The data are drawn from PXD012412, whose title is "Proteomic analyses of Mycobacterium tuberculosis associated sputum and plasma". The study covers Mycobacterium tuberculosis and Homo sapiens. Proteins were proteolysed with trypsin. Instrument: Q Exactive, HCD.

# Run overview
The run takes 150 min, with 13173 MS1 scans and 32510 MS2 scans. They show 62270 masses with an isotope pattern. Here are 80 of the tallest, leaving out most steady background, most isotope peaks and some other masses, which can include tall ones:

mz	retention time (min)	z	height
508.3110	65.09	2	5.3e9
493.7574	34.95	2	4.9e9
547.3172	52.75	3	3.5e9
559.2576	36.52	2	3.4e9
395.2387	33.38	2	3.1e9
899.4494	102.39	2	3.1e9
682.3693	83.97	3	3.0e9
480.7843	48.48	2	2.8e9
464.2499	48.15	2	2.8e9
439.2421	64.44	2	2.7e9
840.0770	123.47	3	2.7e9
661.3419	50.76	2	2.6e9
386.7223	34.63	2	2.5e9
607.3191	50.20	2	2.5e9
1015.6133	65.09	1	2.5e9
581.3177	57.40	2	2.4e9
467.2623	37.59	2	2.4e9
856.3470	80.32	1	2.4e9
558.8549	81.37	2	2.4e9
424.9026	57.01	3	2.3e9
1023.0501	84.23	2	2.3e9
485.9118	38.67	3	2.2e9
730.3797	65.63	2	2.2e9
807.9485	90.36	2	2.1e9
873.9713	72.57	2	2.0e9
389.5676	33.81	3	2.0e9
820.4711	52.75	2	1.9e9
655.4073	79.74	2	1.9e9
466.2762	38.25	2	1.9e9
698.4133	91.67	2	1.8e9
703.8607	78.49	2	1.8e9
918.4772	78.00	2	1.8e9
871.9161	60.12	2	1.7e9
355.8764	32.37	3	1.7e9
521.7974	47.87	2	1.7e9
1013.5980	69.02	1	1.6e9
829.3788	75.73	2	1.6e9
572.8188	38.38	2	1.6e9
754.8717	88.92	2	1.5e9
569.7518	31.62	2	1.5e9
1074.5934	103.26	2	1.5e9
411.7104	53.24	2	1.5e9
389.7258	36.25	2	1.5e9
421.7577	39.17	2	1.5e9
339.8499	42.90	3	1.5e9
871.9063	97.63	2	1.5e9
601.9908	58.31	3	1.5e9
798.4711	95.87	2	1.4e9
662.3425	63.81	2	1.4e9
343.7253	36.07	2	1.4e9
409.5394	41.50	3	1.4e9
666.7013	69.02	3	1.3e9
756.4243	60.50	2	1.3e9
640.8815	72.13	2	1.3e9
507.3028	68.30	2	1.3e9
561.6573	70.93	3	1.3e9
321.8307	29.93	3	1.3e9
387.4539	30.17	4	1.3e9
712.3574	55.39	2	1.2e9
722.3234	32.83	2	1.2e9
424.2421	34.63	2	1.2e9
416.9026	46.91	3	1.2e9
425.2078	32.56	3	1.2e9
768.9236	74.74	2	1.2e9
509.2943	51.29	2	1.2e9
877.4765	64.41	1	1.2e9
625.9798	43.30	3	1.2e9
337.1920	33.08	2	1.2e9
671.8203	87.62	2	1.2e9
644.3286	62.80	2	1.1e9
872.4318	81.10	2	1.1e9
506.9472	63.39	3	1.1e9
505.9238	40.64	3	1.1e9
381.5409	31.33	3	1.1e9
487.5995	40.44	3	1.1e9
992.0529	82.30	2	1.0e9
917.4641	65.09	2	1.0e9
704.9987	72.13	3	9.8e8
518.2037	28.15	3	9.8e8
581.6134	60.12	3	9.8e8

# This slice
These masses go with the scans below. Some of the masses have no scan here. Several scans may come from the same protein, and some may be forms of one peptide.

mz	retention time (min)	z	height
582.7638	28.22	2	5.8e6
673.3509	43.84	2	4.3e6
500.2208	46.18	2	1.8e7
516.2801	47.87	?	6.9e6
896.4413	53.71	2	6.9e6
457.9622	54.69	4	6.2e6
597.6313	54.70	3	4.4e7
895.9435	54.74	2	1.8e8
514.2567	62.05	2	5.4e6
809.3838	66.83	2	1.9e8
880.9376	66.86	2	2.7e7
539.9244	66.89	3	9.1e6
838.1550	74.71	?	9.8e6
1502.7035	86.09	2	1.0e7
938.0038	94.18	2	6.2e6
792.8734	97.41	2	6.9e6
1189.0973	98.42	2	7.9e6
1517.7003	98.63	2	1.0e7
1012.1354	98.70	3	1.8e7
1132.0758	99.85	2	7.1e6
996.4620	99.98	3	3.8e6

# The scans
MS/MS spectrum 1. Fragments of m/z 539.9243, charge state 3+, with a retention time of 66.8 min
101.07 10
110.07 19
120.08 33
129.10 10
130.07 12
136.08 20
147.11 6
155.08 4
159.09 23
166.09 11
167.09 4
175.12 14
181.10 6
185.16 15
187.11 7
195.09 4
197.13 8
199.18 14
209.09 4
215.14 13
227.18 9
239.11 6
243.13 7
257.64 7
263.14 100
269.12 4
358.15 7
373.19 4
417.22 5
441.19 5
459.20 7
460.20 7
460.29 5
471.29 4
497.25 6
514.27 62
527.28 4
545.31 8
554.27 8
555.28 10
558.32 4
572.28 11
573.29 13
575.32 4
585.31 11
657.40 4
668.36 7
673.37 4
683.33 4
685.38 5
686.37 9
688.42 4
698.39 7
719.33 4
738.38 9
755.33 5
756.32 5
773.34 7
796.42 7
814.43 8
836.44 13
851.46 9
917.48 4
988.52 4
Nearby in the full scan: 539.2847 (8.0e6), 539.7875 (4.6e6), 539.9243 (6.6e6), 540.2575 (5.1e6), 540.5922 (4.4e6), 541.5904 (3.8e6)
ID: QLGC(+57.02)GWAM(+15.99)LAPGNAR
ID confidence: 99%
Protein: Scavenger receptor cysteine-rich domain-containing protein DMBT1 (DMBT1, Q9UGM3)
Peaks accounted for:
y1: 175.12
y4: 417.22
y5: 514.27
y5(2+): 257.64
y6: 585.31
y7: 698.39
b4: 459.20
b7: 773.34
y5-17: 497.25
b4-18: 441.19
b7-18: 755.33
b7-17: 756.32
a1: 101.07
internal PGN: 269.12
immonium W: 159.09

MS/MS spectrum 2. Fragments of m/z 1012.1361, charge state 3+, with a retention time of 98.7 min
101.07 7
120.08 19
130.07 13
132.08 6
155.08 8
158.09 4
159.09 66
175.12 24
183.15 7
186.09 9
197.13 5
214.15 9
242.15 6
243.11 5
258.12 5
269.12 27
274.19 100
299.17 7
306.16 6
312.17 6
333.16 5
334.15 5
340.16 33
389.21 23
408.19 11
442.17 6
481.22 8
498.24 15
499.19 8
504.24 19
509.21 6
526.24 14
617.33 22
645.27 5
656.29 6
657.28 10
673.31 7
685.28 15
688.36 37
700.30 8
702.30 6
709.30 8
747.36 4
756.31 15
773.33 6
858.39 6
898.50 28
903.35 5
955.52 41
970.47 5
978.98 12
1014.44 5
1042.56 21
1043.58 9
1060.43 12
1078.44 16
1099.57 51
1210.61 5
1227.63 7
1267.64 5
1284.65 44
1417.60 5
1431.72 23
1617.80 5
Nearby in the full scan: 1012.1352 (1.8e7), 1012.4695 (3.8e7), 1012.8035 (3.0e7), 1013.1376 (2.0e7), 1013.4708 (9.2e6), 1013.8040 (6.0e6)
ID: QLGC(+57.02)GWAM(+15.99)SAPGNAWFGQGSGPIALDDVR
ID confidence: 99%
Protein: Scavenger receptor cysteine-rich domain-containing protein DMBT1 (DMBT1, Q9UGM3)
Peaks accounted for:
y1: 175.12
y2: 274.19
y3: 389.21
y4: 504.24
y5: 617.33
y6: 688.36
y8: 898.50
y9: 955.52
y11: 1099.57
y12: 1227.63
y13: 1284.65
y14: 1431.72
y15: 1617.80
y19(2+): 978.98
b2: 242.15
b3: 299.17
b6: 702.30
b7: 773.33
b10: 1078.44
b14: 1417.60
y1-17: 158.09
y12-17: 1210.61
y13-17: 1267.64
y19-17(2+): 970.47
b4-17: 442.17
b6-17: 685.28
b7-17: 756.31
b8-17: 903.35
b10-64: 1014.44
b10-18: 1060.43
a1: 101.07
a2: 214.15
internal PG: 155.08
internal NA: 186.09
internal GNA: 243.11
internal WA: 258.12
internal PGN: 269.12
internal WF-28: 306.16
internal FGQ: 333.16
internal WF: 334.15
internal APGN: 340.16
internal PGNAW: 526.24
internal PGNAWF: 673.31
immonium F: 120.08
immonium W: 159.09

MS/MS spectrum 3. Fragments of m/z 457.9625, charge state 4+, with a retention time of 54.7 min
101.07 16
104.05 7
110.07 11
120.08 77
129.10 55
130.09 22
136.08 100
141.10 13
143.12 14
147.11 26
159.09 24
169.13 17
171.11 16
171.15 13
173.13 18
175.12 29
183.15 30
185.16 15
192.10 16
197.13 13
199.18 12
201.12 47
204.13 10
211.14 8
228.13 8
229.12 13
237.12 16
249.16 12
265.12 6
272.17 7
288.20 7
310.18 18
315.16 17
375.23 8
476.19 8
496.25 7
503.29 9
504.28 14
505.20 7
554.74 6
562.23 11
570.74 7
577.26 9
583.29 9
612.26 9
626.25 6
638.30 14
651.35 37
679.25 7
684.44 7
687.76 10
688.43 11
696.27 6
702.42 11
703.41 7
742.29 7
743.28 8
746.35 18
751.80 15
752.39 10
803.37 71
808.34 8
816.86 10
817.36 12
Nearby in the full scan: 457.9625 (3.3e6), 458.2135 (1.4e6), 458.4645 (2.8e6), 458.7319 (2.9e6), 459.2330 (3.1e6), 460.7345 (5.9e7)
ID: VPLQQNFQDNQFQGK, carrying a calcium ion in place of two protons (+37.947 Da) at an undetermined site
ID confidence: 40%
Other candidates: anything else 60%
Protein: Neutrophil gelatinase-associated lipocalin (LCN2, P80188), if the peptide is right
Peaks accounted for:
y1: 147.11
y2: 204.13
y13(2+): 816.86
b2: 197.13
y1-18: 129.10
y1-17: 130.09
y3-17: 315.16
y12-17(2+): 751.80
y13-17(2+): 808.34
a2: 169.13
immonium Q: 101.07
immonium F: 120.08
y13(2+)+i: 817.36

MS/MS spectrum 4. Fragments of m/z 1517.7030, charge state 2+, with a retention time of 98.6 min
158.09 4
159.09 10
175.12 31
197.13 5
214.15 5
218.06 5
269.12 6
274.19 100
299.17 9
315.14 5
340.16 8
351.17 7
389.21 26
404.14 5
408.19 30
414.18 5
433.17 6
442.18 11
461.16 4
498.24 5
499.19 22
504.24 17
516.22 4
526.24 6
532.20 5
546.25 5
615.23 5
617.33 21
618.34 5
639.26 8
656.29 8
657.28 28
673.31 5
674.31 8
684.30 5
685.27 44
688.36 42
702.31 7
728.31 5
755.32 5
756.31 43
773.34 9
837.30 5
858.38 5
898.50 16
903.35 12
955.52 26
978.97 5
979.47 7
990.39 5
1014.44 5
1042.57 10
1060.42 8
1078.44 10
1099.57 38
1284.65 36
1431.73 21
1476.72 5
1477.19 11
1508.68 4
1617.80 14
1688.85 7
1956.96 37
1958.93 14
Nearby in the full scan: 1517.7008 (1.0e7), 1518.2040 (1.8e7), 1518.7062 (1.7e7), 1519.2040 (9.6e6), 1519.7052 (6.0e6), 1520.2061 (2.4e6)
Same neutral mass as scan 2, in a different charge state and at about the same time. Shared peaks include that scan's y6, y8, y9, y11, y13, y14, y15 and y19(2+).
ID: QLGC(+57.02)GWAM(+15.99)SAPGNAWFGQGSGPIALDDVR
ID confidence: 99%
Protein: Scavenger receptor cysteine-rich domain-containing protein DMBT1 (DMBT1, Q9UGM3)
Peaks accounted for:
y1: 175.12
y2: 274.19
y3: 389.21
y4: 504.24
y5: 617.33
y6: 688.36
y8: 898.50
y9: 955.52
y10: 1042.57
y11: 1099.57
y13: 1284.65
y14: 1431.73
y15: 1617.80
y16: 1688.85
y19: 1956.96
y19(2+): 978.97
b3: 299.17
b5: 516.22
b6: 702.31
b7: 773.34
b10: 1078.44
y1-17: 158.09
b4-17: 442.18
b5-17: 499.19
b6-18: 684.30
b6-17: 685.27
b7-18: 755.32
b7-17: 756.31
b8-17: 903.35
b9-17: 990.39
b10-18: 1060.42
a2: 214.15
a6: 674.31
prec-18(2+): 1508.68
internal GC(+57.02): 218.06
internal PGN: 269.12
internal GWA: 315.14
internal APGN: 340.16
internal C(+57.02)GW: 404.14
internal GC(+57.02)GW: 461.16
internal PGNAW: 526.24
internal PGNAWF: 673.31
immonium W: 159.09
y19(2+)+i: 979.47

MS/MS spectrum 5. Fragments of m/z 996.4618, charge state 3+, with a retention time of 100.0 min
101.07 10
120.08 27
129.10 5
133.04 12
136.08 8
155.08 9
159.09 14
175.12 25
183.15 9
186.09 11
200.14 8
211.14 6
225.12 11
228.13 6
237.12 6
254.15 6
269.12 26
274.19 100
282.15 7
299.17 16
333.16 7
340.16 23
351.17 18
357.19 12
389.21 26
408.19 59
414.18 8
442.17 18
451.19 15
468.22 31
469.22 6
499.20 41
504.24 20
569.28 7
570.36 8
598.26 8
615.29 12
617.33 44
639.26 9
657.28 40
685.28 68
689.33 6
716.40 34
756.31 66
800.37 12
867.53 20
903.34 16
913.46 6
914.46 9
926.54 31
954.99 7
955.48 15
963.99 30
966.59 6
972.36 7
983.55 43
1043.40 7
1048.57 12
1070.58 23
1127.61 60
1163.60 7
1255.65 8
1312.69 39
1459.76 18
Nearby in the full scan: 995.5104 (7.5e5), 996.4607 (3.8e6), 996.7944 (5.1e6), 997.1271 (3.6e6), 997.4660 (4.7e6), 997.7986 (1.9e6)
ID: (-17.03)-QLGC(+57.02)GWAM(+15.99)SAPGNAQFGQGSGPIVLDDVR
ID confidence: 99%
Protein: Scavenger receptor cysteine-rich domain-containing protein DMBT1 (DMBT1, Q9UGM3)
Peaks accounted for:
y1: 175.12
y2: 274.19
y3: 389.21
y4: 504.24
y5: 617.33
y6: 716.40
y8: 926.54
y9: 983.55
y10: 1070.58
y11: 1127.61
y13: 1312.69
y14: 1459.76
y19(2+): 963.99
b2: 225.12
b3: 282.15
b4: 442.17
b5: 499.20
b6: 685.28
b7: 756.31
b8: 903.34
y19-18(2+): 954.99
y19-17(2+): 955.48
b9-18: 972.36
b10-18: 1043.40
a3: 254.15
a4: 414.18
a6: 657.28
internal PG: 155.08
internal PI-28: 183.15
internal NA: 186.09
internal PI: 211.14
internal PGN: 269.12
internal QFG: 333.16
internal APGN: 340.16
internal PGNAQ: 468.22
internal PGNAQF: 615.29
immonium Q: 101.07
immonium F: 120.08
immonium C(cam): 133.04
immonium W: 159.09

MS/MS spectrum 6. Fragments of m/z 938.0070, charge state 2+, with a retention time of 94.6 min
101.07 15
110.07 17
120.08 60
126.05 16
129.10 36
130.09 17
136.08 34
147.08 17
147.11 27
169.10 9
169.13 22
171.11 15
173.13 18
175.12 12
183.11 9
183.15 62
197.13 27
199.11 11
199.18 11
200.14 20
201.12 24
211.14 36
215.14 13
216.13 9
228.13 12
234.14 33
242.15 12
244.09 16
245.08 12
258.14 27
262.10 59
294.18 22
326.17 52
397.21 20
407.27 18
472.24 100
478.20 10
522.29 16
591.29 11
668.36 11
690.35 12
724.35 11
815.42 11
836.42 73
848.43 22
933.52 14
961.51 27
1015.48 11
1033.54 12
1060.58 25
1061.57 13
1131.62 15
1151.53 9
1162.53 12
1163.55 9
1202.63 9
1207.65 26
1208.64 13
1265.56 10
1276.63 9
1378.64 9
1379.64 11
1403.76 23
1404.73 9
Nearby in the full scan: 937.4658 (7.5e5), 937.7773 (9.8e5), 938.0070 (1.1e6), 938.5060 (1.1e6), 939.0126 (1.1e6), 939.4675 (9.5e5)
ID: SLGLPENHIVFPVPIDQ
ID confidence: 99%
Protein: Neutrophil gelatinase-associated lipocalin (LCN2, P80188)
Peaks accounted for:
y1: 147.08
y2: 262.10
y4: 472.24
y6: 668.36
y7: 815.42
b2: 201.12
b3: 258.14
b8: 848.43
b9: 961.51
b10: 1060.58
b11: 1207.65
b13: 1403.76
y2-18: 244.09
y2-17: 245.08
b2-18: 183.11
a2: 173.13
a9: 933.52
internal PVP: 294.18
internal PID: 326.17
internal GLPE: 397.21
internal PVPI: 407.27
internal PENH: 478.20
internal PVPID: 522.29
internal PENHI: 591.29
immonium Q: 101.07
immonium H: 110.07
immonium F: 120.08

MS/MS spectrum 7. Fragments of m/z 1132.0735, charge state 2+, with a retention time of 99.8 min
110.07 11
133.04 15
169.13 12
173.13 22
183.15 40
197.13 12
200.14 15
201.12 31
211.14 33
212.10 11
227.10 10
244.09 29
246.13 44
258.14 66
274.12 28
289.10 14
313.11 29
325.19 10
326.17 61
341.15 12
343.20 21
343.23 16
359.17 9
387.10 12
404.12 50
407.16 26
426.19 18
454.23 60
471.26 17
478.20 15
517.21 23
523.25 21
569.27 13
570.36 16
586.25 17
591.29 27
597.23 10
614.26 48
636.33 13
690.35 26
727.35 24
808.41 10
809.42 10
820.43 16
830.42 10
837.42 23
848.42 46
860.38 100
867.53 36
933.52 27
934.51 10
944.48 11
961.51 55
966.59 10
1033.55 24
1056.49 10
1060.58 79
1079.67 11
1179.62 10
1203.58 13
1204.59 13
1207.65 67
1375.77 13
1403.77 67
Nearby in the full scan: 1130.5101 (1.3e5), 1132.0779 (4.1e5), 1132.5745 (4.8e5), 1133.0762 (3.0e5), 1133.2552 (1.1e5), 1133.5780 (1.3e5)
Relative to scan 6, this peptide measures about 388.13 Da heavier. The peaks in common include scan 6's b2, b3, b8, b9, b10, b11 and b13. Shifted by that mass: that scan's y4 to 860.38 (y7 here), y6 to 1056.49 (y9 here), y7 to 1203.58 (y10 here).
ID: SLGLPENHIVFPVPIDQC(+57.02)ID
ID confidence: 90%
Protein: Neutrophil gelatinase-associated lipocalin (LCN2, P80188)
Peaks accounted for:
y3: 407.16
y7: 860.38
y9: 1056.49
y10: 1203.58
b2: 201.12
b3: 258.14
b8: 848.42
b9: 961.51
b10: 1060.58
b11: 1207.65
b13: 1403.77
y4-18: 517.21
b8-18: 830.42
b9-17: 944.48
a2: 173.13
a8: 820.43
a9: 933.52
a13: 1375.77
internal PID: 326.17
internal PEN: 341.15
internal DQC(+57.02): 404.12
internal LPEN: 454.23
internal PENH: 478.20
internal PENHI: 591.29
internal PIDQC(+57.02): 614.26
internal PENHIV: 690.35
internal PIDQC(+57.02)I: 727.35
immonium H: 110.07
immonium C(cam): 133.04

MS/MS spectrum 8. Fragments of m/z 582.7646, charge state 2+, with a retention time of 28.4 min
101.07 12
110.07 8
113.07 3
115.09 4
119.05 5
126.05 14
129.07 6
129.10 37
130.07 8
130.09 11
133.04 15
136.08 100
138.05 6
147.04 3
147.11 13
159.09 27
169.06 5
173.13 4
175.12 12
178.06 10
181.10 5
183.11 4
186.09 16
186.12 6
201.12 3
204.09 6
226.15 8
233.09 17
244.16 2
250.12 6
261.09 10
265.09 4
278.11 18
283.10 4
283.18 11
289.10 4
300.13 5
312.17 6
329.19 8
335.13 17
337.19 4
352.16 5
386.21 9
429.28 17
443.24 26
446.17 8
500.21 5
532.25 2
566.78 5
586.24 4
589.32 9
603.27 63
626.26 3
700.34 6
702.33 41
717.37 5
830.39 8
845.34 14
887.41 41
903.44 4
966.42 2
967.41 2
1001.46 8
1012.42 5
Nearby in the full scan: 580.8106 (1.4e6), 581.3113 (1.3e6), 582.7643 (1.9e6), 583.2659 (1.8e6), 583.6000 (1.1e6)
ID: YNGQVC(+57.02)GGPGR
ID confidence: 99%
Protein: Integrin beta-2 (ITGB2, P05107)
Peaks accounted for:
y1: 175.12
y3: 329.19
y4: 386.21
y5: 443.24
y6: 603.27
y7: 702.33
y8: 830.39
y9: 887.41
y10: 1001.46
b2: 278.11
b3: 335.13
y3-17: 312.17
y6-17: 586.24
b2-17: 261.09
b4-17: 446.17
a2: 250.12
internal GQ: 186.09
internal NGQ: 300.13
immonium Q: 101.07
immonium C(cam): 133.04
immonium Y: 136.08
Likely co-fragmented peptide: KPEC(+57.02)QSDWQC(+57.02)PGKK [z=3] - y1 147.11, b2 226.15, y4 429.28, y5 589.32, y6 717.37, b7 845.34

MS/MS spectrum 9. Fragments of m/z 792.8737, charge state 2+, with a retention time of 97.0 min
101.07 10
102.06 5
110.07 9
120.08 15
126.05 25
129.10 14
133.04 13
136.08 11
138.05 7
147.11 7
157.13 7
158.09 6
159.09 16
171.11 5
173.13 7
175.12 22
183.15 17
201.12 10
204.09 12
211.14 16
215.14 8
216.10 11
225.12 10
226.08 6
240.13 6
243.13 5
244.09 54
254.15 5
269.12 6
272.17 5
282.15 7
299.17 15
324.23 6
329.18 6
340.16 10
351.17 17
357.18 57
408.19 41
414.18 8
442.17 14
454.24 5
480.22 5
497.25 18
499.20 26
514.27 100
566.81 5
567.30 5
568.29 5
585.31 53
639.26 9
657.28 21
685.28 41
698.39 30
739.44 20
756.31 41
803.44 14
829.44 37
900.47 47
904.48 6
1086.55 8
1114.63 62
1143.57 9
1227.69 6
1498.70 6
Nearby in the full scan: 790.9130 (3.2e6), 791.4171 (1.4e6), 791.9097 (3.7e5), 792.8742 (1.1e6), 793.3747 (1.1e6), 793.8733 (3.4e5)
Relative to scan 1, the neutral mass is about 33.02 Da lighter. Recurring here: scan 1's y1, y5, y6 and y7.
ID: (-17.03)-QLGC(+57.02)GWAMLAPGNAR
ID confidence: 99%
Protein: Scavenger receptor cysteine-rich domain-containing protein DMBT1 (DMBT1, Q9UGM3)
Peaks accounted for:
y1: 175.12
y5: 514.27
y6: 585.31
y7: 698.39
y8: 829.44
y9: 900.47
y10: 1086.55
y11: 1143.57
b2: 225.12
b3: 282.15
b4: 442.17
b5: 499.20
b6: 685.28
b7: 756.31
y1-17: 158.09
y5-17: 497.25
a3: 254.15
a4: 414.18
a6: 657.28
internal LG: 171.11
internal PGN: 269.12
immonium Q: 101.07
immonium C(cam): 133.04
immonium W: 159.09

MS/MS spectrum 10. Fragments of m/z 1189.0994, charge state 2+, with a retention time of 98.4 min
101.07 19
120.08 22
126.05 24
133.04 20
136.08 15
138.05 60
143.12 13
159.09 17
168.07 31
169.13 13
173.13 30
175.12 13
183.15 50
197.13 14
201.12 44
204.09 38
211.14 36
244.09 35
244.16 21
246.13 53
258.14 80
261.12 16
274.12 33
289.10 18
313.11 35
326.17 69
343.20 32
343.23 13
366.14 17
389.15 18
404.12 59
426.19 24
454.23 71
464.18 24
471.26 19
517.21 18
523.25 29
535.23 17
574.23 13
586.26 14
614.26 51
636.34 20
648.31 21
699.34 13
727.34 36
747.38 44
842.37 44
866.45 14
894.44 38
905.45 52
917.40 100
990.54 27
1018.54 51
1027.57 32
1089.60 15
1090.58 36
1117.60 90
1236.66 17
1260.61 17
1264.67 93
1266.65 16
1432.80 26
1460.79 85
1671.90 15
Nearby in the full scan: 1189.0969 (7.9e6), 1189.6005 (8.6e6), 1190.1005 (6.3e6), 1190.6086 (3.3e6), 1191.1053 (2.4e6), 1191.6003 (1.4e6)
ID: SLGLPENH(+57.02)IVFPVPIDQC(+57.02)IDG
ID confidence: 25%
Other candidates: SLGLPE(+57.02)NHIVFPVPIDQC(+57.02)IDG 15%; anything else 60%
The peaks do not settle the modification site.
Protein: Neutrophil gelatinase-associated lipocalin (LCN2, P80188), if the peptide is right
Peaks accounted for, assuming the first:
y4: 464.18
y8: 917.40
y11: 1260.61
b2: 201.12
b3: 258.14
b8: 905.45
b9: 1018.54
b10: 1117.60
b11: 1264.67
b13: 1460.79
y5-18: 574.23
a2: 173.13
a9: 990.54
a10: 1089.60
a13: 1432.80
internal PID: 326.17
internal C(+57.02)ID: 389.15
internal DQC(+57.02): 404.12
internal LPEN: 454.23
internal IDQC(+57.02): 517.21
internal PENH(+57.02): 535.23
internal PIDQC(+57.02): 614.26
internal PENH(+57.02)I: 648.31
internal PIDQC(+57.02)I: 727.34
internal PENH(+57.02)IV: 747.38
immonium Q: 101.07
immonium F: 120.08
immonium C(cam): 133.04

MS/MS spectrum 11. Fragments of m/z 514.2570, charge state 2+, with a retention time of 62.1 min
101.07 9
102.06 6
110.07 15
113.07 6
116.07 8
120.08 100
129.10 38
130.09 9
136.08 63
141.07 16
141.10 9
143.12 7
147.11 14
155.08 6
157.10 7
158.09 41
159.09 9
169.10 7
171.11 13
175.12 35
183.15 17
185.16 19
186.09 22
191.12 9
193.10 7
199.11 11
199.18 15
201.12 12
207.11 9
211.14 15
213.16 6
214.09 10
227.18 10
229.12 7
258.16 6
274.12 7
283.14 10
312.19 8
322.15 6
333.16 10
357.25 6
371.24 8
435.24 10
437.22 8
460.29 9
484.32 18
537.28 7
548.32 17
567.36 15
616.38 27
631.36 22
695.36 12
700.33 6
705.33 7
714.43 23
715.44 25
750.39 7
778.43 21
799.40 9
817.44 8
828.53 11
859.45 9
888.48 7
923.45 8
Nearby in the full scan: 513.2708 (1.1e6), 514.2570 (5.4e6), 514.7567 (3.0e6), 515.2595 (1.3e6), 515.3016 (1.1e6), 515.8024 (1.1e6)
ID: NAFM(+15.99)LLM(+15.99)R
ID confidence: 99%
Protein: Choline transporter-like protein 4 (SLC44A4, Q53GD3)
Peaks accounted for:
y1: 175.12
y2: 322.15
y3: 435.24
y4: 548.32
y5: 695.36
b2: 186.09
b3: 333.16
y2-64: 258.16
y3-64: 371.24
y4-64: 484.32
y5-64: 631.36
y6-64: 778.43
a2: 158.09
immonium F: 120.08

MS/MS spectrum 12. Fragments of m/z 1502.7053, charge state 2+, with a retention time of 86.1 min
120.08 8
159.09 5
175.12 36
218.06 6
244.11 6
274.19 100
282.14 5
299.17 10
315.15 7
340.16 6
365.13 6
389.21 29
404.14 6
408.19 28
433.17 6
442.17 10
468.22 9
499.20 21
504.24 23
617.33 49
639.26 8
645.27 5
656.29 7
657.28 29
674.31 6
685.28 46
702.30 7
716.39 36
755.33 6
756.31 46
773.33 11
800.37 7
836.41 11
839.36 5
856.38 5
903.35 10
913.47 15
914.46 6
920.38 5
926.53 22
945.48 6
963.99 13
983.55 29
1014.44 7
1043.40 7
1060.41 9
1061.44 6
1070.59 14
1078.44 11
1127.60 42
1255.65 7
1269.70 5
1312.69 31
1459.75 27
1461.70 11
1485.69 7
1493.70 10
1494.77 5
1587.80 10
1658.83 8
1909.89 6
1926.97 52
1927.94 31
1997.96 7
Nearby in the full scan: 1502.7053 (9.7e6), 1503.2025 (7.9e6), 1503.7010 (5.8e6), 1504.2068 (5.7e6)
Compared with scan 5, the neutral mass is about 17.03 Da heavier. Recurring here: scan 5's y6, y8, y9, y10, y11, y13, y14 and y19(2+). Shifted by that mass: that scan's b3 to 299.17, b6 to 702.30, b7 to 773.33, b8 to 920.38.
ID: QLGC(+57.02)GWAM(+15.99)SAPGNAQFGQGSGPIVLDDVR
ID confidence: 99%
Protein: Scavenger receptor cysteine-rich domain-containing protein DMBT1 (DMBT1, Q9UGM3)
Peaks accounted for:
y1: 175.12
y2: 274.19
y3: 389.21
y4: 504.24
y5: 617.33
y6: 716.39
y8: 926.53
y9: 983.55
y10: 1070.59
y11: 1127.60
y12: 1255.65
y13: 1312.69
y14: 1459.75
y15: 1587.80
y16: 1658.83
y19: 1926.97
y19(2+): 963.99
b3: 299.17
b6: 702.30
b7: 773.33
b8: 920.38
b10: 1078.44
b3-17: 282.14
b4-17: 442.17
b5-17: 499.20
b6-17: 685.28
b7-18: 755.33
b7-17: 756.31
b8-64: 856.38
b8-17: 903.35
b10-64: 1014.44
a6: 674.31
prec-18(2+): 1493.70
internal GC(+57.02): 218.06
internal GW: 244.11
internal GWA: 315.15
internal APGN: 340.16
internal C(+57.02)GW: 404.14
internal PGNAQ: 468.22
immonium F: 120.08
immonium W: 159.09

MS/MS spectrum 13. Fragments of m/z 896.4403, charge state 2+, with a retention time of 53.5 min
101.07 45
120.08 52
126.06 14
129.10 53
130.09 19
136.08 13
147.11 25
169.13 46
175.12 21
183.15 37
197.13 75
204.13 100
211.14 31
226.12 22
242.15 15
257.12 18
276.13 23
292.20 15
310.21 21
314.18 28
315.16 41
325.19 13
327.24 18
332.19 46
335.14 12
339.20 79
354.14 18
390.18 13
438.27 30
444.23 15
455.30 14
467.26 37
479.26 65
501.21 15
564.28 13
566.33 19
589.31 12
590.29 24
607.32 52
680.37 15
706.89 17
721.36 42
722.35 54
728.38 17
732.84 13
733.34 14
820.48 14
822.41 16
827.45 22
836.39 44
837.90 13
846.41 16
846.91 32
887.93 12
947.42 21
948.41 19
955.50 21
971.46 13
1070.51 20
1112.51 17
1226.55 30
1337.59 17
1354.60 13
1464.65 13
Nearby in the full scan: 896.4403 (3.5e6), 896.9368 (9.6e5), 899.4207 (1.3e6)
ID: VPLQQNFQDN(+0.98)QFQGK
ID confidence: 60%
Other candidates: VPLQQNFQ(+0.98)DNQFQGK 25%; anything else 15%
The peaks do not settle the modification site.
Protein: Neutrophil gelatinase-associated lipocalin (LCN2, P80188)
Peaks accounted for, assuming the first:
y1: 147.11
y2: 204.13
y3: 332.19
y4: 479.26
y5: 607.32
y6: 722.35
y9: 1112.51
y10: 1226.55
y11: 1354.60
y14(2+): 846.91
b2: 197.13
b3: 310.21
b4: 438.27
b5: 566.33
b6: 680.37
b7: 827.45
b8: 955.50
b9: 1070.51
y1-18: 129.10
y1-17: 130.09
y3-18: 314.18
y3-17: 315.16
y5-17: 590.29
y8-18: 947.42
y8-17: 948.41
y11-17: 1337.59
y12-18: 1464.65
y12-18(2+): 732.84
y14-18(2+): 837.90
b3-18: 292.20
a2: 169.13
prec-17(2+): 887.93
internal PL-28: 183.15
internal PL: 211.14
internal LQ: 242.15
internal QQ: 257.12
internal FQ: 276.13
internal PLQ: 339.20
internal QNF: 390.18
internal PLQQ: 467.26
immonium Q: 101.07
immonium F: 120.08
y12-18(2+)+i: 733.34

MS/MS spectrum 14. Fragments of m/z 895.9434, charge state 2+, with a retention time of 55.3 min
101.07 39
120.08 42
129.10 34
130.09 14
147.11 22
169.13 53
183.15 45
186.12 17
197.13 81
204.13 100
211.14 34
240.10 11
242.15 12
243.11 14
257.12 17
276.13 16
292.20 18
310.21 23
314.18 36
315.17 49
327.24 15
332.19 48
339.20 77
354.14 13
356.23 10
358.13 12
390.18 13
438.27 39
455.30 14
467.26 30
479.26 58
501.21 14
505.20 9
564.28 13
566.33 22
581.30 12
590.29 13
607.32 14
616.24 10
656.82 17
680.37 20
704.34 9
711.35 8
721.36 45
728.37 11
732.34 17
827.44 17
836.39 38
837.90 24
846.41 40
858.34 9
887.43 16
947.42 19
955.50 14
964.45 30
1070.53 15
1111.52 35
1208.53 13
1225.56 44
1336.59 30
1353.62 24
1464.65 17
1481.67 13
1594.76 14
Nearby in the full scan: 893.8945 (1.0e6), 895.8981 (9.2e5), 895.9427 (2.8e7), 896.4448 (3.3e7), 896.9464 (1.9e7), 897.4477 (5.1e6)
ID: VPLQQNFQDNQFQGK
ID confidence: 99%
Protein: Neutrophil gelatinase-associated lipocalin (LCN2, P80188)
Peaks accounted for:
y1: 147.11
y2: 204.13
y3: 332.19
y4: 479.26
y5: 607.32
y6: 721.36
y7: 836.39
y8: 964.45
y9: 1111.52
y10: 1225.56
y11: 1353.62
y12: 1481.67
y13: 1594.76
y14(2+): 846.41
b2: 197.13
b3: 310.21
b4: 438.27
b5: 566.33
b6: 680.37
b7: 827.44
b8: 955.50
b9: 1070.53
y1-18: 129.10
y1-17: 130.09
y2-18: 186.12
y3-18: 314.18
y3-17: 315.17
y5-17: 590.29
y6-17: 704.34
y8-17: 947.42
y10-17: 1208.53
y11-17: 1336.59
y12-17: 1464.65
y12-18(2+): 732.34
y14-17(2+): 837.90
b3-18: 292.20
a2: 169.13
prec-17(2+): 887.43
internal PL-28: 183.15
internal PL: 211.14
internal LQ: 242.15
internal QN: 243.11
internal QQ: 257.12
internal FQ: 276.13
internal PLQ: 339.20
internal QDN: 358.13
internal QNF: 390.18
internal PLQQ: 467.26
internal NFQD: 505.20
internal PLQQN: 581.30
internal PLQQNF: 728.37
immonium Q: 101.07
immonium F: 120.08

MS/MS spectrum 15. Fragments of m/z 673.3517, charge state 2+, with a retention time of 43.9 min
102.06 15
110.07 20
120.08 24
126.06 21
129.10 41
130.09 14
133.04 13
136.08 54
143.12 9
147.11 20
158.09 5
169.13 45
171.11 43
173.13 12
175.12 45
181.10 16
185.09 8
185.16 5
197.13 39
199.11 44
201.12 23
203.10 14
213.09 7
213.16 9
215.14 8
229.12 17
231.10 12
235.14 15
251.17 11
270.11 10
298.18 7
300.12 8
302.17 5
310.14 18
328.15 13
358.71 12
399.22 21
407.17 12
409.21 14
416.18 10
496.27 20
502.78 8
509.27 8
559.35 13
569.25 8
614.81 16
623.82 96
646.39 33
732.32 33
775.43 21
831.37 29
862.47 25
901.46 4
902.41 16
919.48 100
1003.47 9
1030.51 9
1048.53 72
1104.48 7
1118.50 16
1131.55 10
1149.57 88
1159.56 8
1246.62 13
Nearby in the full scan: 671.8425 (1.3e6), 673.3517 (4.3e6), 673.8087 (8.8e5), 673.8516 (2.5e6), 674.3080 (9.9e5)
ID: VPTEGSESSLALR
ID confidence: 99%
Protein: Scavenger receptor cysteine-rich domain-containing protein DMBT1 (DMBT1, Q9UGM3)
Peaks accounted for:
y1: 175.12
y5: 559.35
y6: 646.39
y7: 775.43
y8: 862.47
y9: 919.48
y10: 1048.53
y11: 1149.57
y12: 1246.62
y12(2+): 623.82
b2: 197.13
b3: 298.18
y1-17: 158.09
y10-18: 1030.51
y11-18: 1131.55
y12-18(2+): 614.81
b4-18: 409.21
a2: 169.13
internal PT-28: 171.11
internal SL-28: 173.13
internal PT-18: 181.10
internal PT: 199.11
internal SL: 201.12
internal TE-28: 203.10
internal TE-18: 213.09
internal TE: 231.10
internal PTE-18: 310.14
internal PTE: 328.15
immonium E: 102.06

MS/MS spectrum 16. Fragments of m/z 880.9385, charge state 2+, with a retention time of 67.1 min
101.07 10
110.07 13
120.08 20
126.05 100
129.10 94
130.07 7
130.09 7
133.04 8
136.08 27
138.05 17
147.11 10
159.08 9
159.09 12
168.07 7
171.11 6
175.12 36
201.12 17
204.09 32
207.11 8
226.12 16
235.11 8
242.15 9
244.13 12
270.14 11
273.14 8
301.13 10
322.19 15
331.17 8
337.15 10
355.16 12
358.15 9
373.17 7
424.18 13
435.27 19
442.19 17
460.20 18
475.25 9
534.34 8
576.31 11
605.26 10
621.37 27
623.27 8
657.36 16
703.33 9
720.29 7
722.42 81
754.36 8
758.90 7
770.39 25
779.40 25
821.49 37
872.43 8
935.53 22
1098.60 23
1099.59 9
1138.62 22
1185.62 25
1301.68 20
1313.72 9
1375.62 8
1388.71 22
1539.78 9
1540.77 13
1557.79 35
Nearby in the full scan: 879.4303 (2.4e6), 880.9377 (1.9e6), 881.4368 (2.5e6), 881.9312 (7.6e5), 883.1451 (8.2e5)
ID: EDKSYN(+203.08)VTSVLFR
ID confidence: 90%
Protein: Neutrophil gelatinase-associated lipocalin (LCN2, P80188)
Peaks accounted for:
y1: 175.12
y2: 322.19
y3: 435.27
y4: 534.34
y5: 621.37
y6: 722.42
y7: 821.49
y8: 1138.62
y9: 1301.68
y10: 1388.71
y11(2+): 758.90
b3: 373.17
b4: 460.20
b5: 623.27
b3-18: 355.16
b4-18: 442.19
b5-18: 605.26
prec-17(2+): 872.43
immonium F: 120.08
immonium Y: 136.08

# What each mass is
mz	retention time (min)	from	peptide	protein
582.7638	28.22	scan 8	YNGQVC(+57.02)GGPGR	ITGB2
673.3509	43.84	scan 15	VPTEGSESSLALR	DMBT1
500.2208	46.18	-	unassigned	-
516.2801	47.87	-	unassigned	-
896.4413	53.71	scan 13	VPLQQNFQDN(+0.98)QFQGK (site uncertain)	LCN2
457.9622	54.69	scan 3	VPLQQNFQDNQFQGK with a calcium ion in place of two protons (+37.947 Da) (unlocalised) (only a guess)	LCN2, if the peptide is right
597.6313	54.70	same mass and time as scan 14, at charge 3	VPLQQNFQDNQFQGK	LCN2
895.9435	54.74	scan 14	VPLQQNFQDNQFQGK	LCN2
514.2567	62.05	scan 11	NAFM(+15.99)LLM(+15.99)R	SLC44A4
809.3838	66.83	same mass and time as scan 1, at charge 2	QLGC(+57.02)GWAM(+15.99)LAPGNAR	DMBT1
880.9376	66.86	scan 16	EDKSYN(+203.08)VTSVLFR	LCN2
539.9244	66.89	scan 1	QLGC(+57.02)GWAM(+15.99)LAPGNAR	DMBT1
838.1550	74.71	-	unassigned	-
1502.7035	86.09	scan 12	QLGC(+57.02)GWAM(+15.99)SAPGNAQFGQGSGPIVLDDVR	DMBT1
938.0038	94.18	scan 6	SLGLPENHIVFPVPIDQ	LCN2
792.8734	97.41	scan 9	(-17.03)-QLGC(+57.02)GWAMLAPGNAR	DMBT1
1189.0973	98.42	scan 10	SLGLPENH(+57.02)IVFPVPIDQC(+57.02)IDG (only a guess)	LCN2, if the peptide is right
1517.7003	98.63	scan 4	QLGC(+57.02)GWAM(+15.99)SAPGNAWFGQGSGPIALDDVR	DMBT1
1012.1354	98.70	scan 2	QLGC(+57.02)GWAM(+15.99)SAPGNAWFGQGSGPIALDDVR	DMBT1
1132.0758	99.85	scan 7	SLGLPENHIVFPVPIDQC(+57.02)ID	LCN2
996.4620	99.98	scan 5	(-17.03)-QLGC(+57.02)GWAM(+15.99)SAPGNAQFGQGSGPIVLDDVR	DMBT1

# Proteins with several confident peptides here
- Scans 1, 2, 4, 5, 9, 12 and 15: 4 peptides of Scavenger receptor cysteine-rich domain-containing protein DMBT1 (DMBT1, Q9UGM3). These scans cover residues 142-170, 223-235, 274-302 and 534-548 of its 2413 residues.
- Scans 6, 7, 13, 14 and 16: 4 peptides of Neutrophil gelatinase-associated lipocalin (LCN2, P80188). These scans cover residues 36-50, 80-92 and 178-197 of its 198 residues. Scans 3 and 10 may belong here too.